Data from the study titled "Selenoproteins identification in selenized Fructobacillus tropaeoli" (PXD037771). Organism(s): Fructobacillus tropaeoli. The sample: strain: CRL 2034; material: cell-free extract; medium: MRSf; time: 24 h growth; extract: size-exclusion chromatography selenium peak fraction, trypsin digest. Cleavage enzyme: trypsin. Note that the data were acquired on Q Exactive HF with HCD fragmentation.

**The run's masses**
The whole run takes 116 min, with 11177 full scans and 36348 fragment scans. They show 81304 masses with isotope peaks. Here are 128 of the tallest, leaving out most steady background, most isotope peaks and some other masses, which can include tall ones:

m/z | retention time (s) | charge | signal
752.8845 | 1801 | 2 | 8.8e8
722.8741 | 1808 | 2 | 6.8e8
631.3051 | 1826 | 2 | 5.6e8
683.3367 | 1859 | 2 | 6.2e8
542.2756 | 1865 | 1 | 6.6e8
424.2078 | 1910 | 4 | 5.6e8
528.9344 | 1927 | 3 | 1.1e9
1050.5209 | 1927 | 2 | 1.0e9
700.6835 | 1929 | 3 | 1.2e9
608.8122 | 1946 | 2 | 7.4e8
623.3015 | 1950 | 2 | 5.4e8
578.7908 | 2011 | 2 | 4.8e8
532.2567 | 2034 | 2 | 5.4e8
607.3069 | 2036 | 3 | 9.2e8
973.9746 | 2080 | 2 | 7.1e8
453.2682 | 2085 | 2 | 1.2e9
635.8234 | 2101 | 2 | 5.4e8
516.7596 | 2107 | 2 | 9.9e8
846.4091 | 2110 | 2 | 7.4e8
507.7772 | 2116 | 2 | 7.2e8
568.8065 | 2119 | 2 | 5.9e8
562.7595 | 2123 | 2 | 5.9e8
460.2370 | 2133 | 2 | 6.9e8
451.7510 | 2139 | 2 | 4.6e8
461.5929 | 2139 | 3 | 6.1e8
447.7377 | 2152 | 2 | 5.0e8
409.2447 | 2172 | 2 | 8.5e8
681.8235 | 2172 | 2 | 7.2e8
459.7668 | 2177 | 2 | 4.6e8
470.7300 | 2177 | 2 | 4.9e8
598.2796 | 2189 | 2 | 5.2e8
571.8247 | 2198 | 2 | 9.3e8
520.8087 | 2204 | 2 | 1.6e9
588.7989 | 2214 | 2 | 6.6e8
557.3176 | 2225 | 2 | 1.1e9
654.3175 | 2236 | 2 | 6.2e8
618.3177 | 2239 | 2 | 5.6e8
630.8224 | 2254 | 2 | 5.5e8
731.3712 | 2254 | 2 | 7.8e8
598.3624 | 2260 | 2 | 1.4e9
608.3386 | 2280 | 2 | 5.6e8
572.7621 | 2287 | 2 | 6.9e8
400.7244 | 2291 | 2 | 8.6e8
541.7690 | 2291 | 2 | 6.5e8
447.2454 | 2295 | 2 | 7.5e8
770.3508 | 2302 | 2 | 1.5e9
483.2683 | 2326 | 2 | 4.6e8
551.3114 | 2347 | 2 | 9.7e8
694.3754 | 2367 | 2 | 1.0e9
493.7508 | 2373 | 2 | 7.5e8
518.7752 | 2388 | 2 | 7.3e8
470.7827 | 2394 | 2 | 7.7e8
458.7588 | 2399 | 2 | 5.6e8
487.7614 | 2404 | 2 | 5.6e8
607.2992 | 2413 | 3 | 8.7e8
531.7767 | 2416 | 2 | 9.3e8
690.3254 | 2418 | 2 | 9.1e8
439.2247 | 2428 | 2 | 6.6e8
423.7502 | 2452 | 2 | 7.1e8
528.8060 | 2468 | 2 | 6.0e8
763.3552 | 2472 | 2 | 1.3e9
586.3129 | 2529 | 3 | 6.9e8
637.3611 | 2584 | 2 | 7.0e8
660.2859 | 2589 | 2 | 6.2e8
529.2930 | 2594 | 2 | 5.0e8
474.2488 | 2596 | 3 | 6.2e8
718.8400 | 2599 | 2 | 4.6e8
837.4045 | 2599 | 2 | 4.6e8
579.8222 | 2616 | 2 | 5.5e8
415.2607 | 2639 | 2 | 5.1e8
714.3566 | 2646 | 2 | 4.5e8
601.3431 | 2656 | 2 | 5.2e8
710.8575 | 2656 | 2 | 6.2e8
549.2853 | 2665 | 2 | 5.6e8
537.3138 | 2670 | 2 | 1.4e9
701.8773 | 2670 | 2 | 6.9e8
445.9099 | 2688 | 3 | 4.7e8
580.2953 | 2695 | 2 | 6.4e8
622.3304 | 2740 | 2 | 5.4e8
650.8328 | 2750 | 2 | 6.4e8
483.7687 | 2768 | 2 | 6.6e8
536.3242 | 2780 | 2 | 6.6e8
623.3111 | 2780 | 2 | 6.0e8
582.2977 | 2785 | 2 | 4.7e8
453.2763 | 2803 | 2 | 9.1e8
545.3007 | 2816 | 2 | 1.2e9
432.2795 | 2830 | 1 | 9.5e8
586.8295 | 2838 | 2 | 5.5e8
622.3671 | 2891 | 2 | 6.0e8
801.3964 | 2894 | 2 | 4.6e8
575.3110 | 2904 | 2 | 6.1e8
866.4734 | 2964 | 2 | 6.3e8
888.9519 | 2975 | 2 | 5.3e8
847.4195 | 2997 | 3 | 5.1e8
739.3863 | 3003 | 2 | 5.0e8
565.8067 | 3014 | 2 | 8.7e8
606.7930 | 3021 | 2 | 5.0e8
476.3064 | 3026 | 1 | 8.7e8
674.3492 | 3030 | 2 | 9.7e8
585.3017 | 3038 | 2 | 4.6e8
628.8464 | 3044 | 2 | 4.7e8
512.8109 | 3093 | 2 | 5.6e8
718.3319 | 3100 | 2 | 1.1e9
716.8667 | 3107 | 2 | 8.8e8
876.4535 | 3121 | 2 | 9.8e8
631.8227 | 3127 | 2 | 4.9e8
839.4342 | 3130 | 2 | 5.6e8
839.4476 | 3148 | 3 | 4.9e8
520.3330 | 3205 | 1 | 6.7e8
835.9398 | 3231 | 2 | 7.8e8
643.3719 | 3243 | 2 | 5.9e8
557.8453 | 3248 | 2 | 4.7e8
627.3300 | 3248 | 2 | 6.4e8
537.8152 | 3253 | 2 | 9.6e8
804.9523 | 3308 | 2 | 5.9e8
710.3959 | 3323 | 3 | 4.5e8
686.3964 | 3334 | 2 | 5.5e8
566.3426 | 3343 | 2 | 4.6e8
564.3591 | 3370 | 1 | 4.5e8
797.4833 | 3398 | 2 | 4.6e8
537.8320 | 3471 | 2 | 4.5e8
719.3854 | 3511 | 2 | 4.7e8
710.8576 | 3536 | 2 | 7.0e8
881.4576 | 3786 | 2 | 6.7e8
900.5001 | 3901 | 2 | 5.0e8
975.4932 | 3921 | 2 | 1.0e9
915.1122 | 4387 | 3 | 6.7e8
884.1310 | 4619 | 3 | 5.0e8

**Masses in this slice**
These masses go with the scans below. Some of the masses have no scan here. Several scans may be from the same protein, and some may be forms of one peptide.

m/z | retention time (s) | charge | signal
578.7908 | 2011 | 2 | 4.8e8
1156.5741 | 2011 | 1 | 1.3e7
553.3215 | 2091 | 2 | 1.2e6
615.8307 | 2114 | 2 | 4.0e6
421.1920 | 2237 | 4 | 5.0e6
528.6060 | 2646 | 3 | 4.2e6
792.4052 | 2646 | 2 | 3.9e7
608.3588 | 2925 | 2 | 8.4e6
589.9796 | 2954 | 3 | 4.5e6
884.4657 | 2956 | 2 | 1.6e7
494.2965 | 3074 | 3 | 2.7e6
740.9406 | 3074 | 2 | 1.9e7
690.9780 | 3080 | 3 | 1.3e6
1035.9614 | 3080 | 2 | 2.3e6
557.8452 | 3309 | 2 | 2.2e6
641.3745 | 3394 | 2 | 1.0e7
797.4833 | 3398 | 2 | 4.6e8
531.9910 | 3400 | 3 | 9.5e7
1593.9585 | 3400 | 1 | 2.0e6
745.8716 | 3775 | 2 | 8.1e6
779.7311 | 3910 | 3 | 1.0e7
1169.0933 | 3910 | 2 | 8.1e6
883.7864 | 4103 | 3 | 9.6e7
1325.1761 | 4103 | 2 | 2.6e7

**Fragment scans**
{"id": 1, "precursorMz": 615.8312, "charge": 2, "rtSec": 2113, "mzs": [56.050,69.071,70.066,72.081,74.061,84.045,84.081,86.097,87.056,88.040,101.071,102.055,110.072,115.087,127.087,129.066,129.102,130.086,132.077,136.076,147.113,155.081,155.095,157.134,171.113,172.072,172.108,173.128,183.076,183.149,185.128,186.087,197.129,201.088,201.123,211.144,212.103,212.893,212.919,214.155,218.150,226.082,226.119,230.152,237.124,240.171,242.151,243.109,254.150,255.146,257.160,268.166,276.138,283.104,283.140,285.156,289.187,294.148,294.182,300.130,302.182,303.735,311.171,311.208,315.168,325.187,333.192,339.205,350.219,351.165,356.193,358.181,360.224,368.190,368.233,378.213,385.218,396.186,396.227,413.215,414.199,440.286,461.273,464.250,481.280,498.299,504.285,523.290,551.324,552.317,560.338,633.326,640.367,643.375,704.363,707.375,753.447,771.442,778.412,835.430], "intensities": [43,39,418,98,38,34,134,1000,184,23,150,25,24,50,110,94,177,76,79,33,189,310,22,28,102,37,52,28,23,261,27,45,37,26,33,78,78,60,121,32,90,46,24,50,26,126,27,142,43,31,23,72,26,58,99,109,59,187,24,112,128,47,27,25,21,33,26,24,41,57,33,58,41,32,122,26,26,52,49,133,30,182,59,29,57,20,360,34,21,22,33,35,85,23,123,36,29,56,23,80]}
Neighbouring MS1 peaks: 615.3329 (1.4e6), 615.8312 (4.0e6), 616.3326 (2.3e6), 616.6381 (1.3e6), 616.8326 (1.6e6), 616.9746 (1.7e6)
ID: GAGPIGAM(+15.99)VTAAAK, confident
Protein: Threonine dehydrogenase or Mannitol dehydrogenase (Mdh) (R53137_KAKDMLNK_00044, A0ABM9MLB9)
Matched peaks:
imm(L/I) 86.10
imm(P) 70.07
y1 147.11
y1-H2O 129.10
a2 101.07
imm(K-NH3) 84.08
b4 283.14
imm(V) 72.08
b2 129.07
y2 218.15
y9 835.43
y1-NH3 130.09
internal GPI 268.17
y5 461.27
y3 289.19
b5 396.23
b3 186.09
y4 360.22
imm(T) 74.06
y7 707.38
y11++ 523.29
y6 560.34
y2-NH3 201.12
internal GPIG 325.19
a4 255.15
internal IGA 242.15
b5-H2O 378.21
internal AGPI 339.21
internal AGP 226.12
y8 778.41
y7-CH4SO 643.38
internal TAAA 315.17

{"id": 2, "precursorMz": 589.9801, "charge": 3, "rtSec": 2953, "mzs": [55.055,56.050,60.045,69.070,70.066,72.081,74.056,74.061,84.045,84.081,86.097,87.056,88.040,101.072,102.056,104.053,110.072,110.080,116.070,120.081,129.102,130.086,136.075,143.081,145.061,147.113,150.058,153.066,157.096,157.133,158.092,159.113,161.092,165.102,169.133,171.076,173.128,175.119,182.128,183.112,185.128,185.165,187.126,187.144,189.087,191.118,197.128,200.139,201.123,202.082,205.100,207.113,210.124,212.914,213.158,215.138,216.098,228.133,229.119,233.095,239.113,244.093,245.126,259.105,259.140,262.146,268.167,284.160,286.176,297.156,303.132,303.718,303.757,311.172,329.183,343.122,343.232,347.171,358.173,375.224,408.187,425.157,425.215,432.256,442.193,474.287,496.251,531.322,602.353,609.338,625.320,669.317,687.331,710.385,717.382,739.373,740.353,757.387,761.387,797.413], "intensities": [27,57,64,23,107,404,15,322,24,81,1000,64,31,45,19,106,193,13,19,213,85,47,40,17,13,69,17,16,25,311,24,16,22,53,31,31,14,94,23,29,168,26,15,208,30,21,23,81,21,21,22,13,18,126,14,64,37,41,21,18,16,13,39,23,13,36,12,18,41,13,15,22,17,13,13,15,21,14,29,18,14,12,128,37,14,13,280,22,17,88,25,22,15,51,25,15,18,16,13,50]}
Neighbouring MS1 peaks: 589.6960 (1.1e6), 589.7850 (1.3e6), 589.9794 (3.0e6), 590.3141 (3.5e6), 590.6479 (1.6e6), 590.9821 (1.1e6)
ID: ALTNSGVNLTSTIAYSR, confident
Protein: Threonine dehydrogenase or Mannitol dehydrogenase (Mdh) (R53137_KAKDMLNK_00044, A0ABM9MLB9)
Matched peaks:
imm(L/I) 86.10
imm(V) 72.08
imm(T) 74.06
a2 157.13
y4 496.25
internal LT-CO 187.14
b2 185.13
y3 425.22
y1 175.12
y5 609.34
internal GV-CO 129.10
internal NL-CO 200.14
imm(N) 87.06
internal LT 215.14
imm(S) 60.05
y6 710.39
y7 797.41
b3 286.18
internal NL 228.13
imm(Y) 136.08
y2-NH3 245.13
internal TN 216.10
internal TS-H2O 171.08
internal TS 189.09
internal NSGV 358.17
internal GV 157.10
y1-NH3 158.09
internal LT-H2O 197.13
internal NSG 259.11
internal TS-CO 161.09
internal NS 202.08
b8-NH3 740.35
b8 757.39
internal TNS 303.13
b8-H2O 739.37
y3-NH3 408.19
internal SG 145.06
internal LTN 329.18
internal LTN-H2O 311.17
b3-H2O 268.17

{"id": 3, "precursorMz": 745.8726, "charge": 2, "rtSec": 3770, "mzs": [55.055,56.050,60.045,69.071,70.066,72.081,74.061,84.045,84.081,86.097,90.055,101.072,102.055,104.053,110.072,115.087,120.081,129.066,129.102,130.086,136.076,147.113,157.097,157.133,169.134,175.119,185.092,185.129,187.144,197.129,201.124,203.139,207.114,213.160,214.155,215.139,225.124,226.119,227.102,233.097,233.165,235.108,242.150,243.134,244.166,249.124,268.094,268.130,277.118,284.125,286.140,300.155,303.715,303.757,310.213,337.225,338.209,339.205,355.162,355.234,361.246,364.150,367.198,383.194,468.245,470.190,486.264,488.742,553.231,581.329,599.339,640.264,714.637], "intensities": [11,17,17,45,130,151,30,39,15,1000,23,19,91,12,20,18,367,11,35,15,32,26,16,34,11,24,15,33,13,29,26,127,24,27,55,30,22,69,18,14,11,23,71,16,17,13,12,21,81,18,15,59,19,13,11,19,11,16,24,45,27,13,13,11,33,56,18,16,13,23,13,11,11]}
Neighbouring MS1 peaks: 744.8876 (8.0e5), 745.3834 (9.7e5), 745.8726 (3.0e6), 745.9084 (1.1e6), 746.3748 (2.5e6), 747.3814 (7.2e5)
ID: QILPEGADTSFEIA, unlikely
Protein: Threonine dehydrogenase or Mannitol dehydrogenase (Mdh) (R53137_KAKDMLNK_00044, A0ABM9MLB9), if the peptide is right
Matched peaks:
imm(L/I) 86.10
imm(F) 120.08
imm(P) 70.07
y2 203.14
imm(E) 102.06
internal FE 277.12
b2 242.15
internal PEGAD 470.19
a2 214.16
b3 355.23
imm(E-H2O) 84.05
y2-H2O 185.13
internal EI-CO 215.14
imm(T) 74.06
internal PEGA 355.16
internal SF-CO 207.11
internal SF 235.11
y1 90.06
b5 581.33
b2-NH3 225.12
b3-H2O 337.23
a1 101.07
internal PE 227.10
internal PEG 284.13
imm(S) 60.05
internal EI 243.13
internal FE-CO 249.12
internal SFE 364.15
internal GA 129.07
b3-NH3 338.21

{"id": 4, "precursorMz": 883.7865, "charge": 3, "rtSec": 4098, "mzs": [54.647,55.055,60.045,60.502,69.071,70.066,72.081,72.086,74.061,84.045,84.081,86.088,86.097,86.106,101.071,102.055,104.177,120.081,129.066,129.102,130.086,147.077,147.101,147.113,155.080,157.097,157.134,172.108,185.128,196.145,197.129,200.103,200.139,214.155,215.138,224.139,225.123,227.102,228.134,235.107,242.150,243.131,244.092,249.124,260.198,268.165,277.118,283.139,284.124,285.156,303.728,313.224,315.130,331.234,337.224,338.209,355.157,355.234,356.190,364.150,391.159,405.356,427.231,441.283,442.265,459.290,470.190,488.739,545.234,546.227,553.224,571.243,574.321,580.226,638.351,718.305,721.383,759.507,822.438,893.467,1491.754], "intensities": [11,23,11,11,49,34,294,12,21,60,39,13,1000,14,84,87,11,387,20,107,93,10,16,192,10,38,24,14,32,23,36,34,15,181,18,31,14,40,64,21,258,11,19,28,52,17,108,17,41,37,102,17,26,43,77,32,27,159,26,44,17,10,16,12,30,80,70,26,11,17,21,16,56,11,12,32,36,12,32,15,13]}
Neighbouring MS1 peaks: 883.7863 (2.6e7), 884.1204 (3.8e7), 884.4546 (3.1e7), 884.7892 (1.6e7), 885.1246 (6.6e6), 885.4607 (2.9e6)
ID: QILPEGADTSFEIAGVQATFN(+0.98)QAIK, probable
Protein: Threonine dehydrogenase or Mannitol dehydrogenase (Mdh) (R53137_KAKDMLNK_00044, A0ABM9MLB9)
Matched peaks:
imm(L/I) 86.10
imm(F) 120.08
imm(V) 72.08
b2 242.15
y1 147.11
a2 214.16
b3 355.23
internal FE 277.12
y1-H2O 129.10
y1-NH3 130.09
imm(E) 102.06
a1 101.07
y4 459.29
b3-H2O 337.22
internal PEGAD 470.19
internal VQ 228.13
imm(E-H2O) 84.05
y5 574.32
y2 260.20
internal SFE 364.15
y3 331.23
internal PEG 284.12
internal PE 227.10
imm(K-NH3) 84.08
internal GV 157.10
internal GVQ 285.16
y6 721.38
imm(P) 70.07
internal QA 200.10
internal IA 185.13
b3-NH3 338.21
y7 822.44
b2-H2O 224.14
y4-NH3 442.27
internal TF 249.12
internal AGVQ 356.19
internal N(+0.98)QA 315.13
internal IA-CO 157.13
internal SF 235.11
y1++ 74.06
internal GA 129.07
internal N(+0.98)Q 244.09
y3-H2O 313.22
internal FN(+0.98)Q 391.16
internal VQ-CO 200.14
y8 893.47
internal QA-CO 172.11
b2-NH3 225.12
b6 638.35
y4-H2O 441.28
imm(S) 60.05

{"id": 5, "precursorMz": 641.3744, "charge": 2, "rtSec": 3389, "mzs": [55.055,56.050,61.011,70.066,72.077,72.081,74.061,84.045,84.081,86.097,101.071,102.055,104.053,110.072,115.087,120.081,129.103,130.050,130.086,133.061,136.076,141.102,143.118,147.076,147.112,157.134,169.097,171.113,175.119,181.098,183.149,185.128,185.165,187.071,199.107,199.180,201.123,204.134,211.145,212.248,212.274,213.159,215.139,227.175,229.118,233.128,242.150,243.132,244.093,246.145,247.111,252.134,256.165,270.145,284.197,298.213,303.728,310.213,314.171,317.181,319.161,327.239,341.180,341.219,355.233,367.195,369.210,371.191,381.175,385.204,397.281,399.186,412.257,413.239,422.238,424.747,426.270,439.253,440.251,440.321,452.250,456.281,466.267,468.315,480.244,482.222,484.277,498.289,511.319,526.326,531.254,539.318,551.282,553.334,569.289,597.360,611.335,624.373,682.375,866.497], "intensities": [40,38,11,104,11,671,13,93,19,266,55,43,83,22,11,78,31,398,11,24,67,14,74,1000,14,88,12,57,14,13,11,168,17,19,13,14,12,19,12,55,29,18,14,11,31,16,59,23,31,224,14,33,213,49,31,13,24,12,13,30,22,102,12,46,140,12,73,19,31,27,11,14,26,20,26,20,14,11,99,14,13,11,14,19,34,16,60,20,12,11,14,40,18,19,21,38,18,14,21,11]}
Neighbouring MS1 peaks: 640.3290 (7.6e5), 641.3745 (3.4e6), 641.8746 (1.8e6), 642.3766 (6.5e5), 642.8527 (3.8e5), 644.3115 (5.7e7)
ID: LAAVIEPTAVAVQ, confident
Protein: Threonine dehydrogenase or Mannitol dehydrogenase (Mdh) (R53137_KAKDMLNK_00044, A0ABM9MLB9)
Matched peaks:
y1 147.08
imm(V) 72.08
y1-NH3 130.05
imm(L/I) 86.10
y2 246.15
b3 256.17
b2 185.13
b4 355.23
imm(P) 70.07
a4 327.24
internal PTAVA 440.25
imm(E-H2O) 84.05
a2 157.13
internal AV-CO 143.12
internal PTAV 369.21
internal AAV 242.15
internal AV 171.11
imm(Q) 101.07
internal PTA 270.15
internal AVAV 341.22
imm(E) 102.06
internal PTAVAV 539.32
b6 597.36
internal PTA-H2O 252.13
y2-NH3 229.12
internal AVI 284.20
y3 317.18
internal IE 243.13
internal AVIE 413.24
b5 468.32
internal VI 213.16
internal VI-CO 185.17
internal EPTA 399.19
a5 440.32
internal IE-CO 215.14
internal PT-H2O 181.10
internal PT 199.11
imm(T) 74.06
internal VIEP 439.25
b9 866.50

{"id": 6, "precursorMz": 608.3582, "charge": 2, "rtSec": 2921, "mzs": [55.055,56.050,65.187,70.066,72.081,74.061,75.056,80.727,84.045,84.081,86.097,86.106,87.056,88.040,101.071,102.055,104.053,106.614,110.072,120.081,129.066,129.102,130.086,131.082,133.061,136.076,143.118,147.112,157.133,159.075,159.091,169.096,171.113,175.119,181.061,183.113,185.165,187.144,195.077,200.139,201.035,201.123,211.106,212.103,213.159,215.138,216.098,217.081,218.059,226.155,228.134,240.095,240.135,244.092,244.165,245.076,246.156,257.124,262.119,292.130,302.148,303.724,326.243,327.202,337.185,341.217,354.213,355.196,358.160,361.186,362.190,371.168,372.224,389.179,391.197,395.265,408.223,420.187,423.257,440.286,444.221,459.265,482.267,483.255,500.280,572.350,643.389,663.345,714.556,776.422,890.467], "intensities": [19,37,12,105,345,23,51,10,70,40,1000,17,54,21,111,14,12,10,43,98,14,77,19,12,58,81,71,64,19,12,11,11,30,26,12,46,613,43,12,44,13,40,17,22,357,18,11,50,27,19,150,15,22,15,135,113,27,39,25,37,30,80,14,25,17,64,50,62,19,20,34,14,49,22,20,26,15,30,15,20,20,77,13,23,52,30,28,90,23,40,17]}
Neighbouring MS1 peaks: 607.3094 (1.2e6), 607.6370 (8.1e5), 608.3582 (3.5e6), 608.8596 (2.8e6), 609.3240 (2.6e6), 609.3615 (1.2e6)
ID: LVLNLYQQPK, confident
Protein: Ribosomal protein S18 acetylase RimI and related acetyltransferases (RimI) (R53137_KAKDMLNK_00092, A0ABN9YIG7)
Matched peaks:
imm(L/I) 86.10
a2 185.17
b2 213.16
imm(V) 72.08
internal LN 228.13
y2 244.17
imm(Q) 101.07
imm(P) 70.07
y5 663.35
imm(Y) 136.08
y1-H2O 129.10
imm(Q-NH3) 84.05
y1 147.11
internal LNL 341.22
y3-NH3 355.20
imm(N) 87.06
y4 500.28
y3-H2O 354.21
y3 372.22
internal LN-CO 200.14
y6 776.42
imm(K-NH3) 84.08
internal QQ 257.12
internal YQ 292.13
internal YQQ 420.19
internal VLN 327.20
y4-NH3 483.26
internal NLY 391.20
b4 440.29
y1-NH3 130.09
y2-H2O 226.16
y7 890.47
b4-NH3 423.26
b3 326.24

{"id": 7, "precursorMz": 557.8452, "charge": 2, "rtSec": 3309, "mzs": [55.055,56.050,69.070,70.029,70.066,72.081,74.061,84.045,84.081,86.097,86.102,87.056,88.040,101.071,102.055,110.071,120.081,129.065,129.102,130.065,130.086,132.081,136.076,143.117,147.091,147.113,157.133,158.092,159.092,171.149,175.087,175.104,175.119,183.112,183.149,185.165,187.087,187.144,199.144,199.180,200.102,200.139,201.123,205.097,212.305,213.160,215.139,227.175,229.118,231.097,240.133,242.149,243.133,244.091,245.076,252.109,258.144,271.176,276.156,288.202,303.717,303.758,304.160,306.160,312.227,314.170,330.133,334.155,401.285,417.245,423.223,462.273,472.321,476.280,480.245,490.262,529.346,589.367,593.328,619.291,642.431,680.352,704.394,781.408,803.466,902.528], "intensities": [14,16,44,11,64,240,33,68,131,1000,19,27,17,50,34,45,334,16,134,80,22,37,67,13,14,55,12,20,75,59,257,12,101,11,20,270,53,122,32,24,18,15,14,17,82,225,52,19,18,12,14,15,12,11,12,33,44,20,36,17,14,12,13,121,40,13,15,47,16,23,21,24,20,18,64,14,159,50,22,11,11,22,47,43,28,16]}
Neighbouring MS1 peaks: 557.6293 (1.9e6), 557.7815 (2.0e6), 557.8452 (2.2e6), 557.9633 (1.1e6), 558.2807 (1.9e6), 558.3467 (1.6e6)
ID: IVVVDLSTIR, confident
Protein: Threonine dehydrogenase or Mannitol dehydrogenase (Mdh) (R53137_KAKDMLNK_00044, A0ABM9MLB9)
Matched peaks:
imm(L/I) 86.10
a2 185.17
imm(V) 72.08
b2 213.16
internal TI-CO 187.14
y1 175.12
internal VV-CO 171.15
internal TI 215.14
y5 589.37
y6 704.39
b3 312.23
imm(T) 74.06
internal VV 199.14
y7 803.47
y1-NH3 158.09
y2-NH3 271.18
internal DL 229.12
y4 476.28
imm(D) 88.04
y2 288.20
y8 902.53
internal LS 201.12
internal VVD 314.17
internal LS-H2O 183.11
Apparently also in the isolation window: FWTSIGFEK/2 at m/z 557.78, with y1 147.11, y2 276.16, b2 334.16, y3 423.22, y4 480.25, y5 593.33, y7 781.41

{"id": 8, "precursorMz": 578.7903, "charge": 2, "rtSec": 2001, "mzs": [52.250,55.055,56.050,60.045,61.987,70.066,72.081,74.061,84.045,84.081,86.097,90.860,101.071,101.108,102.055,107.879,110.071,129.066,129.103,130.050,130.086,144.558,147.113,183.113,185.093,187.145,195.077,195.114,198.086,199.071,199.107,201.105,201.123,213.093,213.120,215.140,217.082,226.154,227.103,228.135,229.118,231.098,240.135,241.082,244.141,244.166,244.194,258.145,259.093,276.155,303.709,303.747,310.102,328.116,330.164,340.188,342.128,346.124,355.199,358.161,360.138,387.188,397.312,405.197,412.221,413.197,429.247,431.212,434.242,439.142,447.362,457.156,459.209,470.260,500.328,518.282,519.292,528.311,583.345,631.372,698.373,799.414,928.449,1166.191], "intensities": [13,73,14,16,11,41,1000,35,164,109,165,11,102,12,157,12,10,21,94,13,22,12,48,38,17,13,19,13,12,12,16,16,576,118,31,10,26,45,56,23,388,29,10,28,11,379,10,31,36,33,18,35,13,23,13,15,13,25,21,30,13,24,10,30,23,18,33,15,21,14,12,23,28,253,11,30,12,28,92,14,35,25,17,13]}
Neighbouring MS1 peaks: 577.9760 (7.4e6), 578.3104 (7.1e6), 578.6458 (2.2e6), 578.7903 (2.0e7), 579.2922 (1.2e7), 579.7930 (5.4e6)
ID: VEETDLPEPK, confident
Protein: Threonine dehydrogenase or Mannitol dehydrogenase (Mdh) (R53137_KAKDMLNK_00044, A0ABM9MLB9)
Matched peaks:
imm(V) 72.08
a2 201.12
b2 229.12
y2 244.17
y4 470.26
imm(L/I) 86.10
imm(E-H2O) 84.05
imm(E) 102.06
imm(K-NH3) 84.08
y1-H2O 129.10
y5 583.35
internal PE 227.10
y1 147.11
y2-H2O 226.15
imm(P) 70.07
internal EE 259.09
y6 698.37
imm(T) 74.06
b3 358.16
internal ET 231.10
internal EE-H2O 241.08
b4 459.21
internal TD 217.08
internal ETD 346.12
y7 799.41
internal ETD-H2O 328.12
y1-NH3 130.09
y3-H2O 355.20
internal PE-CO 199.11
internal LPE 340.19
a4 431.21
a3 330.16
internal EET 360.14
internal EET-H2O 342.13
imm(K) 101.11
internal TD-H2O 199.07
Apparently also in the isolation window: KTAQVQSEQTLLEEK/3 at m/z 577.98, with y2 276.16, y3 405.20, b4 429.25, y4 518.28, b5 528.31

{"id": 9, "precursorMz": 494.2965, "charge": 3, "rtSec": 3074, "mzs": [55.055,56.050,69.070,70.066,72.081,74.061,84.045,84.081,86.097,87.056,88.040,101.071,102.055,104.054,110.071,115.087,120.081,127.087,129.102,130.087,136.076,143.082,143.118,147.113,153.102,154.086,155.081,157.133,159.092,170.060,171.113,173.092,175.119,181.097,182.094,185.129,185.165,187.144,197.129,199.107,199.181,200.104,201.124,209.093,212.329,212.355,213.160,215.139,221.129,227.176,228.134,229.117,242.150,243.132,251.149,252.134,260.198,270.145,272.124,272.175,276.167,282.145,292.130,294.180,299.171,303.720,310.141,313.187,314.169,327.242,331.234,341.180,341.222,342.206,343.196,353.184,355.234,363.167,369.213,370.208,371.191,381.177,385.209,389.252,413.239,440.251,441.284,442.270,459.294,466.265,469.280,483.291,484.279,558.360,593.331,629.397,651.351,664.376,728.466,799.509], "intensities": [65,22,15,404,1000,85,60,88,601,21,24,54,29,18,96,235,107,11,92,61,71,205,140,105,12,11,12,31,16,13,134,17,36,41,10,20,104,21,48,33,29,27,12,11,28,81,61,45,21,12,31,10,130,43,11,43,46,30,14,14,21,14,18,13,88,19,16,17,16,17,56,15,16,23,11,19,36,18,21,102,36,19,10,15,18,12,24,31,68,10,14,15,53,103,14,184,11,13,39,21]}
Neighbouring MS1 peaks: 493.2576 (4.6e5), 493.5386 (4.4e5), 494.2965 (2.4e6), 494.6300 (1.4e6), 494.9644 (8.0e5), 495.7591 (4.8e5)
ID: AAVIEPTAVAVQAIK, confident
Protein: Threonine dehydrogenase or Mannitol dehydrogenase (Mdh) (R53137_KAKDMLNK_00044, A0ABM9MLB9)
Matched peaks:
imm(V) 72.08
imm(L/I) 86.10
imm(P) 70.07
a2 115.09
b2 143.08
y6 629.40
internal AV-CO 143.12
internal AV 171.11
b3 242.15
y1 147.11
internal VI-CO 185.17
y5 558.36
internal AVQA 370.21
y1-H2O 129.10
internal AVQ 299.17
imm(K-NH3) 84.08
y1++ 74.06
y4 459.29
internal VI 213.16
y1-NH3 130.09
imm(E-H2O) 84.05
y3 331.23
imm(Q) 101.07
b5 484.28
y2 260.20
internal IE-CO 215.14
internal IE 243.13
internal PTA-H2O 252.13
internal PT-H2O 181.10
y7 728.47
b4 355.23
internal PT 199.11
internal AI-CO 157.13
y4-NH3 442.27
internal VQ 228.13
internal PTA 270.15
imm(E) 102.06
internal QA 200.10
y4-H2O 441.28
internal PTAV 369.21
y8 799.51
internal AI 185.13
internal AVIE 413.24
a4 327.24
internal TA 173.09
internal QAI 313.19
internal PTAVA 440.25
internal TA-H2O 155.08
internal TAVA 343.20
b5-H2O 466.27

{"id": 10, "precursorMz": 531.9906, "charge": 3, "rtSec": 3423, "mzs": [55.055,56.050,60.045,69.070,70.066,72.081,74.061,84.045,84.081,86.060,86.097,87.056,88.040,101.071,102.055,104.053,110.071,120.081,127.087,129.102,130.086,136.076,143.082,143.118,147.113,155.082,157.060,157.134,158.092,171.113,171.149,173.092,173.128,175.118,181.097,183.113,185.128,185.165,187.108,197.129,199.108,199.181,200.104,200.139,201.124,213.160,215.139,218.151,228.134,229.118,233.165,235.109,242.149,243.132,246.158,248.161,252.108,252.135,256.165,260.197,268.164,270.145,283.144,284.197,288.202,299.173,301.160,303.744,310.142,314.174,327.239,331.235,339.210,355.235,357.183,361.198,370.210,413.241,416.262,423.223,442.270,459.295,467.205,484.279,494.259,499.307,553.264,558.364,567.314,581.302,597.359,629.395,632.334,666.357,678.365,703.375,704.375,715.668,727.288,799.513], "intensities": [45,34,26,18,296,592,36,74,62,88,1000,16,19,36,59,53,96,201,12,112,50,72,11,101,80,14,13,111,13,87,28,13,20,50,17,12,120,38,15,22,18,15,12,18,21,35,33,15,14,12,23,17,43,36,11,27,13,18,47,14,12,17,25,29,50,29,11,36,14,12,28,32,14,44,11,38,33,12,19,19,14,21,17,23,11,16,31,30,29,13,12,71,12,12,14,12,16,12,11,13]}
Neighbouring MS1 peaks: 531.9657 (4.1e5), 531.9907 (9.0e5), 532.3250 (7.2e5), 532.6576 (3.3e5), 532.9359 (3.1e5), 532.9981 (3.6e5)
Against scan 9, this peptide measures about 113.08 Da heavier. The peaks in common include that scan's y1, y1++, y2, y3, y4, y5, y6 and y8. Shifted by that mass: that scan's b2 to 256.17 (b3 here), b3 to 355.24 (b4 here), b5 to 597.36 (b6 here).
ID: LAAVIEPTAVAVQAIK, confident
Protein: Threonine dehydrogenase or Mannitol dehydrogenase (Mdh) (R53137_KAKDMLNK_00044, A0ABM9MLB9)
Matched peaks:
imm(L/I) 86.10
imm(V) 72.08
imm(P) 70.07
b2 185.13
y1-H2O 129.10
a2 157.13
internal AV-CO 143.12
internal AV 171.11
y1 147.11
imm(E-H2O) 84.05
y6 629.40
imm(K-NH3) 84.08
imm(E) 102.06
y1-NH3 130.09
b3 256.17
b4 355.24
internal AAV 242.15
internal VI-CO 185.17
internal IE 243.13
y1++ 74.06
imm(Q) 101.07
internal VI 213.16
internal AVQA 370.21
internal IE-CO 215.14
y3 331.24
y5 558.36
internal AVI 284.20
internal AVQ 299.17
a4 327.24
y4 459.30
internal VQ-CO 200.14
internal PTA-H2O 252.14
internal PT 199.11
internal PTA 270.15
internal PT-H2O 181.10
y10++ 499.31
internal VQ 228.13
internal TA-H2O 155.08
y2 260.20
y4-NH3 442.27
internal TA 173.09
y8 799.51
internal QA 200.10
internal AVIE 413.24
b6 597.36
internal AA 143.08

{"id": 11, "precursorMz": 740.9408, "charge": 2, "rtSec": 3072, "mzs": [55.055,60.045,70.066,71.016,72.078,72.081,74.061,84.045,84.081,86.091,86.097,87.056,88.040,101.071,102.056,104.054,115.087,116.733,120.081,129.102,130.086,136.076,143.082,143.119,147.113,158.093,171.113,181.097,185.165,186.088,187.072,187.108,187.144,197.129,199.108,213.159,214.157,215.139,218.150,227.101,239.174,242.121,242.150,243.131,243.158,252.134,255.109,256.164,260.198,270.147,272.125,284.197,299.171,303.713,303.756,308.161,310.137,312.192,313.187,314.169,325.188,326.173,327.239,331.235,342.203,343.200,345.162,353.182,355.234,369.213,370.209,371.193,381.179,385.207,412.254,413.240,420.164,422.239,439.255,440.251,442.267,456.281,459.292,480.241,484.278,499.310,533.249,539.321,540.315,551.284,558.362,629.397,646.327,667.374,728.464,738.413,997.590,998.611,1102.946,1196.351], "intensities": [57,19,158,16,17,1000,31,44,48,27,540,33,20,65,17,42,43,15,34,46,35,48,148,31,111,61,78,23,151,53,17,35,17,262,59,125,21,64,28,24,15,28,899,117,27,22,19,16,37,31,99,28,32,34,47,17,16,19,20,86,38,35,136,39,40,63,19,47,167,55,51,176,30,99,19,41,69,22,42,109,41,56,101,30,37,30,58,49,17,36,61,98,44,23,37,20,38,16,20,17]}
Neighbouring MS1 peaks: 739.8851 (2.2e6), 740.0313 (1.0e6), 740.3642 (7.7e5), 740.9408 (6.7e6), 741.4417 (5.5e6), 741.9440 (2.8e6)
The same neutral mass as scan 9, at another charge and at about the same time. Recurring here: that scan's b5, y1, y2, y3, y4, y5, y6 and y7.
ID: AAVIEPTAVAVQAIK, confident
Protein: Threonine dehydrogenase or Mannitol dehydrogenase (Mdh) (R53137_KAKDMLNK_00044, A0ABM9MLB9)
Matched peaks:
imm(V) 72.08
b3 242.15
imm(L/I) 86.10
b4 355.23
imm(P) 70.07
internal VI-CO 185.17
b2 143.08
a4 327.24
internal VI 213.16
y1 147.11
internal PTAVA 440.25
y4 459.29
y6 629.40
internal AV 171.11
imm(Q) 101.07
internal TAVA 343.20
y5 558.36
internal PT 199.11
a5 456.28
internal PTAV 369.21
internal AVQA 370.21
internal PTAVAV 539.32
imm(K-NH3) 84.08
y1-H2O 129.10
imm(E-H2O) 84.05
a2 115.09
internal VIEP 439.26
internal AVIE 413.24
y4-NH3 442.27
internal VIE 342.20
y3 331.24
y7 728.46
y2 260.20
b5 484.28
y1-NH3 130.09
internal AVQ 299.17
internal PTA 270.15
internal AV-CO 143.12
imm(T) 74.06
y10++ 499.31
internal AVI 284.20
internal EP 227.10
internal PT-H2O 181.10
internal PTA-H2O 252.13
a3 214.16
internal QAI 313.19
internal VQAI 412.25
imm(E) 102.06

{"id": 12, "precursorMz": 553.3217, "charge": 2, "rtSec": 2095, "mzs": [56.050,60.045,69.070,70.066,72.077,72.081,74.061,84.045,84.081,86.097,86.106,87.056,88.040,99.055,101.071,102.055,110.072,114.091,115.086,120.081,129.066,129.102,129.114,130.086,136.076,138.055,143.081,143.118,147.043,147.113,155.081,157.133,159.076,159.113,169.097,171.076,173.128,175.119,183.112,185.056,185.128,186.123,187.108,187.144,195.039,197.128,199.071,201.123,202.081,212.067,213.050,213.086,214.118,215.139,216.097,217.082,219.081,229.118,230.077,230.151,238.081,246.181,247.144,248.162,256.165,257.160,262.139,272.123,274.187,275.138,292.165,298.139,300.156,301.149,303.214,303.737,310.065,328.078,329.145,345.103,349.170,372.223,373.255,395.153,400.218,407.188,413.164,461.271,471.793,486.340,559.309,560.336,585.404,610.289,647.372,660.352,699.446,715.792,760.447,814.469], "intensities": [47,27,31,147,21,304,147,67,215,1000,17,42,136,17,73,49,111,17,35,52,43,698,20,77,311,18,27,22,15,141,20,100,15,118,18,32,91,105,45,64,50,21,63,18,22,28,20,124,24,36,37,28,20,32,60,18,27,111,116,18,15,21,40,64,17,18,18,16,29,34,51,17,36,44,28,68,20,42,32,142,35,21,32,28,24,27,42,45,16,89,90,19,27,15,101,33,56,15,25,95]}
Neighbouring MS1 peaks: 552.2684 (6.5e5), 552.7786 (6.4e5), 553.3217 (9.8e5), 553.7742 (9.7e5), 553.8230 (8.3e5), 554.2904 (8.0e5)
ID: YKDNVLVVR, confident
Protein: Ribosomal protein S18 acetylase RimI and related acetyltransferases (RimI) (R53137_KAKDMLNK_00092, A0ABN9YIG7)
Matched peaks:
imm(L/I) 86.10
imm(Y) 136.08
imm(V) 72.08
imm(K-NH3) 84.08
imm(D) 88.04
y1 175.12
y7 814.47
y4 486.34
y6 699.45
b2 292.17
imm(N) 87.06
b2-NH3 275.14
internal DNV 329.15
y3 373.26
y2 274.19
y5 585.40
b3 407.19
imm(R) 129.11
y2-NH3 257.16
y8++ 471.79

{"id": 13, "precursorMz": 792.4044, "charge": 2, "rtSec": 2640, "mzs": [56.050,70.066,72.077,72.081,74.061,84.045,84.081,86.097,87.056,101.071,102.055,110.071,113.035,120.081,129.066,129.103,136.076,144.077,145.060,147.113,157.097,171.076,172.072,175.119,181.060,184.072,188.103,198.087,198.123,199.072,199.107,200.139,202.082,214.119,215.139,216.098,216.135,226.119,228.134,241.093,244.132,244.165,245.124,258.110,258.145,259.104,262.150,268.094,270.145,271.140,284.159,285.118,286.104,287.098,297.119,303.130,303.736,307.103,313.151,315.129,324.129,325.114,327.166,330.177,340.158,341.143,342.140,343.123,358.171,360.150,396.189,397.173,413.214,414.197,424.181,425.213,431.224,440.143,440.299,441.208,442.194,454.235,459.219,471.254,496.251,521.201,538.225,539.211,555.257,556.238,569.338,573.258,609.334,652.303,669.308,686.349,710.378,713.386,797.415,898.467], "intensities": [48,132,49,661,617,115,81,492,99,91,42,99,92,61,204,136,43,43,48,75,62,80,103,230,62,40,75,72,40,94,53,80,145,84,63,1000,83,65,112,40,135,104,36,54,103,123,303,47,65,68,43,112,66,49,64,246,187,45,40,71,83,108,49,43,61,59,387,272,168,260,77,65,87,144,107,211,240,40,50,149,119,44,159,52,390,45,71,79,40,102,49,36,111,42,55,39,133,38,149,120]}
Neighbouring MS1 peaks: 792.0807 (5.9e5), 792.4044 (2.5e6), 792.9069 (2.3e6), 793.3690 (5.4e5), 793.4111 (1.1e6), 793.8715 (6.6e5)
Relative to scan 2, this peptide measures about 184.12 Da lighter. The peaks in common include scan 2's y1, y3, y4, y5, y6 and y7. Shifted by that mass: scan 2's b8 to 573.26 (b6 here).
ID: TNSGVNLTSTIAYSR, confident
Protein: Threonine dehydrogenase or Mannitol dehydrogenase (Mdh) (R53137_KAKDMLNK_00044, A0ABM9MLB9)
Matched peaks:
b2 216.10
imm(V) 72.08
a1 74.06
imm(L/I) 86.10
y4 496.25
b4-H2O 342.14
y2 262.15
b4-NH3 343.12
b4 360.15
b3 303.13
a5 431.22
y1 175.12
y3 425.21
internal NSGV 358.17
b5 459.22
y7 797.42
b5-H2O 441.21
internal NS 202.08
internal GV-CO 129.10
y6 710.38
internal NSG 259.10
y8 898.47
b5-NH3 442.19
internal NL 228.13
b3-H2O 285.12
y5 609.33
b6-NH3 556.24
imm(N) 87.06
b2-NH3 199.07
internal VN 214.12
internal NL-CO 200.14
a2 188.10
b2-H2O 198.09
internal GVN 271.14
b3-NH3 286.10
internal LT 215.14
internal GV 157.10
internal SG 145.06
imm(Y) 136.08
internal NSG-H2O 241.09
internal NS-H2O 184.07
b6-H2O 555.26
b7 686.35
b6 573.26
y2-NH3 245.12

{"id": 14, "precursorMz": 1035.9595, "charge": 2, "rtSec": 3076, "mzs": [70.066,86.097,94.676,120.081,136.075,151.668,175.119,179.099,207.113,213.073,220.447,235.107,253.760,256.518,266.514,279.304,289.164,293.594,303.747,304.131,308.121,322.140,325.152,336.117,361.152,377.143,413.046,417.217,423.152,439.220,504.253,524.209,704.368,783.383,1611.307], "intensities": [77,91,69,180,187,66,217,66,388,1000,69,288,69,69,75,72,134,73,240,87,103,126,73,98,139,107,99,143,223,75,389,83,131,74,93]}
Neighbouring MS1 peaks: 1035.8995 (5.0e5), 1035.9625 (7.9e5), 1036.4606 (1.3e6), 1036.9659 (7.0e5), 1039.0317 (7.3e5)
ID: SFSGYDFNASGAYSLSQNR, probable
Protein: O-antigen polymerase (R53137_KAKDMLNK_00473, A0ABM9MRD0)
Matched peaks:
y4 504.25
a2 207.11
b2 235.11
internal SGYD 423.15
y1 175.12
imm(Y) 136.08
imm(F) 120.08
y3 417.22
b4-H2O 361.15
y2 289.16
y6 704.37
b3 322.14
internal DFN 377.14
internal SGY 308.12
internal GYD 336.12
imm(L/I) 86.10
b3-H2O 304.13
b5-H2O 524.21

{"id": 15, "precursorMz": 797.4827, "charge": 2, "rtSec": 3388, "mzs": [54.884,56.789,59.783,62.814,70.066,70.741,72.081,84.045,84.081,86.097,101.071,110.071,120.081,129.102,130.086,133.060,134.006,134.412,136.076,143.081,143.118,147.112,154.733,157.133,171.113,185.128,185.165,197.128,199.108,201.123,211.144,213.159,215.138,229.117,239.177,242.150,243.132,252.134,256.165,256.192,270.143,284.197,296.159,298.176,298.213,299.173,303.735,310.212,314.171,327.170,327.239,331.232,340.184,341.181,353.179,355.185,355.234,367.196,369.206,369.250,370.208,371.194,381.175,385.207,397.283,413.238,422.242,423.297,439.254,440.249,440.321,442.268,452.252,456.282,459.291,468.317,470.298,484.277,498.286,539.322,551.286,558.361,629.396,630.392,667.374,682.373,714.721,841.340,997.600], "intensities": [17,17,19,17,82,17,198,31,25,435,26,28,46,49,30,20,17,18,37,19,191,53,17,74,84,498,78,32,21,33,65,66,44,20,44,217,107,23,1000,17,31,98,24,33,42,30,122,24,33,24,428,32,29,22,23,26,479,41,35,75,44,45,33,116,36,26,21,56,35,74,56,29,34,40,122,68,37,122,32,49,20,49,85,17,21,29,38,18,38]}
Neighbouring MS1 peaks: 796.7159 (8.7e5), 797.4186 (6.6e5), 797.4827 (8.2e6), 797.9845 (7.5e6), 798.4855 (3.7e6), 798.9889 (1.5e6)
The same neutral mass as scan 10, at another charge. Recurring here: scan 10's b2, b3, b4, y1, y3, y4, y5 and y6.
ID: LAAVIEPTAVAVQAIK, confident
Protein: Threonine dehydrogenase or Mannitol dehydrogenase (Mdh) (R53137_KAKDMLNK_00044, A0ABM9MLB9)
Matched peaks:
b3 256.17
b2 185.13
b4 355.23
imm(L/I) 86.10
a4 327.24
internal AAV 242.15
imm(V) 72.08
internal AV-CO 143.12
y4 459.29
internal IE 243.13
internal AVI 284.20
y6 629.40
internal AV 171.11
imm(P) 70.07
internal VI-CO 185.17
a2 157.13
internal PTAVA 440.25
b5 468.32
internal VI 213.16
a5 440.32
y1 147.11
y5 558.36
y1-H2O 129.10
internal AVQA 370.21
internal IE-CO 215.14
y10 997.60
internal VIEP 439.25
y3 331.23
imm(E-H2O) 84.05
internal PTA 270.14
internal AVQ 299.17
y1-NH3 130.09
internal IEP 340.18
y4-NH3 442.27
imm(Q) 101.07
internal AVIE 413.24
imm(K-NH3) 84.08
internal PTA-H2O 252.13
internal PT 199.11
internal AA 143.08

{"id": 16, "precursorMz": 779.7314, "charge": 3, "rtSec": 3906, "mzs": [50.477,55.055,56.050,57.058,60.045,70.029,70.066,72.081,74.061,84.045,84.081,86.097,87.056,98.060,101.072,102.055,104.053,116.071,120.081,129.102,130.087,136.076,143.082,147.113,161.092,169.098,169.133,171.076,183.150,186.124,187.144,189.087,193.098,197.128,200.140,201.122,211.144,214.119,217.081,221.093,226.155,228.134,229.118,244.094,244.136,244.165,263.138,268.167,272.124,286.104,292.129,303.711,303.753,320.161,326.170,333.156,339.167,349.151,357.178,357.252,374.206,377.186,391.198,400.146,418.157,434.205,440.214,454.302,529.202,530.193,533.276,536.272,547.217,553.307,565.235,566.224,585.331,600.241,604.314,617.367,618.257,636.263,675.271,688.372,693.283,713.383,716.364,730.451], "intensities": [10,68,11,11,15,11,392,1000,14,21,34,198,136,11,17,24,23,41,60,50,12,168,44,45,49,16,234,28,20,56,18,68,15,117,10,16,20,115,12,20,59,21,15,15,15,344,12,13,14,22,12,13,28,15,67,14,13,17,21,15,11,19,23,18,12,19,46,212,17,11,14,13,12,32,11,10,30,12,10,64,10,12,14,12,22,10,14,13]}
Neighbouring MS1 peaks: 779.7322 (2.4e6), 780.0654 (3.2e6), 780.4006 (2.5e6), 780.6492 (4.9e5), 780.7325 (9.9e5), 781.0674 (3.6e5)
ID: STDGGFAGYVNVPVENLYPLPK, confident
Protein: Threonine dehydrogenase or Mannitol dehydrogenase (Mdh) (R53137_KAKDMLNK_00044, A0ABM9MLB9)
Matched peaks:
imm(V) 72.08
imm(P) 70.07
y2 244.17
internal VP-CO 169.13
y4 454.30
imm(L/I) 86.10
imm(Y) 136.08
imm(N) 87.06
internal VP 197.13
internal VN 214.12
b2 189.09
internal PVE 326.17
y5 617.37
imm(F) 120.08
y2-H2O 226.16
internal VN-CO 186.12
y1-H2O 129.10
a2 161.09
internal PVEN 440.21
y1 147.11
imm(K-NH3) 84.08
y10++ 585.33
b2-H2O 171.08
imm(E) 102.06
internal NLY 391.20
b3-H2O 286.10
b8 693.28
internal ENL 357.18
imm(E-H2O) 84.05
internal NL 228.13
internal PL-CO 183.15
internal PL 211.14
internal GY 221.09
internal GYVN 434.21
b5-H2O 400.15
internal VE-CO 201.12
a1 60.05
internal EN 244.09
internal GYV 320.16
internal VE 229.12
internal GY-CO 193.10
y3 357.25
y1++ 74.06
internal GGFA 333.16
internal PVENLY 716.36
b8-H2O 675.27
internal ENL-H2O 339.17
y6 730.45
b6-H2O 547.22
b7 636.26
internal YV 263.14
internal AGY 292.13
internal TD 217.08
b5 418.16
y1-NH3 130.09
internal LYP 374.21
b7-H2O 618.26
internal NL-CO 200.14

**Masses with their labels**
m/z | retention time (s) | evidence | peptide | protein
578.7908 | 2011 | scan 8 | VEETDLPEPK | Threonine dehydrogenase or Mannitol dehydrogenase (Mdh) (A0ABM9MLB9)
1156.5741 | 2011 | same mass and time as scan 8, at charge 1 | VEETDLPEPK | Threonine dehydrogenase or Mannitol dehydrogenase (Mdh) (A0ABM9MLB9)
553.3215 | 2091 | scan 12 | YKDNVLVVR | Ribosomal protein S18 acetylase RimI and related acetyltransferases (RimI) (A0ABN9YIG7)
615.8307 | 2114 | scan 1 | GAGPIGAM(+15.99)VTAAAK | Threonine dehydrogenase or Mannitol dehydrogenase (Mdh) (A0ABM9MLB9)
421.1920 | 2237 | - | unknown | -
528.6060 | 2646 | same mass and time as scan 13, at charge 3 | TNSGVNLTSTIAYSR | Threonine dehydrogenase or Mannitol dehydrogenase (Mdh) (A0ABM9MLB9)
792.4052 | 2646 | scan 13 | TNSGVNLTSTIAYSR | Threonine dehydrogenase or Mannitol dehydrogenase (Mdh) (A0ABM9MLB9)
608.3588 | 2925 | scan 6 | LVLNLYQQPK | Ribosomal protein S18 acetylase RimI and related acetyltransferases (RimI) (A0ABN9YIG7)
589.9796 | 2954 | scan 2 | ALTNSGVNLTSTIAYSR | Threonine dehydrogenase or Mannitol dehydrogenase (Mdh) (A0ABM9MLB9)
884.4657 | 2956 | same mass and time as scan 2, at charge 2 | ALTNSGVNLTSTIAYSR | Threonine dehydrogenase or Mannitol dehydrogenase (Mdh) (A0ABM9MLB9)
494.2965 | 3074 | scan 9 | AAVIEPTAVAVQAIK | Threonine dehydrogenase or Mannitol dehydrogenase (Mdh) (A0ABM9MLB9)
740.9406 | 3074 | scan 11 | AAVIEPTAVAVQAIK | Threonine dehydrogenase or Mannitol dehydrogenase (Mdh) (A0ABM9MLB9)
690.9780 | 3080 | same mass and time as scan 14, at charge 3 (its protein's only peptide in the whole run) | SFSGYDFNASGAYSLSQNR | O-antigen polymerase (A0ABM9MRD0) (rests on one peptide)
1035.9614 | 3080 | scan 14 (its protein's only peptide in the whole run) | SFSGYDFNASGAYSLSQNR | O-antigen polymerase (A0ABM9MRD0) (rests on one peptide)
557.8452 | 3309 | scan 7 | IVVVDLSTIR | Threonine dehydrogenase or Mannitol dehydrogenase (Mdh) (A0ABM9MLB9)
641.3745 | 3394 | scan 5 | LAAVIEPTAVAVQ | Threonine dehydrogenase or Mannitol dehydrogenase (Mdh) (A0ABM9MLB9)
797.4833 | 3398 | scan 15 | LAAVIEPTAVAVQAIK | Threonine dehydrogenase or Mannitol dehydrogenase (Mdh) (A0ABM9MLB9)
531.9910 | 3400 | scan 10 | LAAVIEPTAVAVQAIK | Threonine dehydrogenase or Mannitol dehydrogenase (Mdh) (A0ABM9MLB9)
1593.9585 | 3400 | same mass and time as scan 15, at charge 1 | LAAVIEPTAVAVQAIK | Threonine dehydrogenase or Mannitol dehydrogenase (Mdh) (A0ABM9MLB9)
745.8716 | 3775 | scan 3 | QILPEGADTSFEIA (only a guess) | Threonine dehydrogenase or Mannitol dehydrogenase (Mdh) (A0ABM9MLB9), if the peptide is right
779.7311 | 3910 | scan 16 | STDGGFAGYVNVPVENLYPLPK | Threonine dehydrogenase or Mannitol dehydrogenase (Mdh) (A0ABM9MLB9)
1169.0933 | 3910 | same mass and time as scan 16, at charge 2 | STDGGFAGYVNVPVENLYPLPK | Threonine dehydrogenase or Mannitol dehydrogenase (Mdh) (A0ABM9MLB9)
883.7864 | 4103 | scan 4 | QILPEGADTSFEIAGVQATFN(+0.98)QAIK | Threonine dehydrogenase or Mannitol dehydrogenase (Mdh) (A0ABM9MLB9)
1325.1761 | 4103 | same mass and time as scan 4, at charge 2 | QILPEGADTSFEIAGVQATFN(+0.98)QAIK | Threonine dehydrogenase or Mannitol dehydrogenase (Mdh) (A0ABM9MLB9)

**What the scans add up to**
- Scans 1, 2, 4, 5, 7, 8, 9, 10, 11, 13, 15 and 16: 10 peptides of Threonine dehydrogenase or Mannitol dehydrogenase (Mdh) (R53137_KAKDMLNK_00044, A0ABM9MLB9). These scans cover residues 14-23, 119-140, 146-161, 175-188, 195-204, 231-255 and 279-295 of its 350 residues. Scan 3 may belong here too.
- Scans 6 and 12: 2 peptides of Ribosomal protein S18 acetylase RimI and related acetyltransferases (RimI) (R53137_KAKDMLNK_00092, A0ABN9YIG7). These scans cover residues 31-40 and 63-71 of its 125 residues.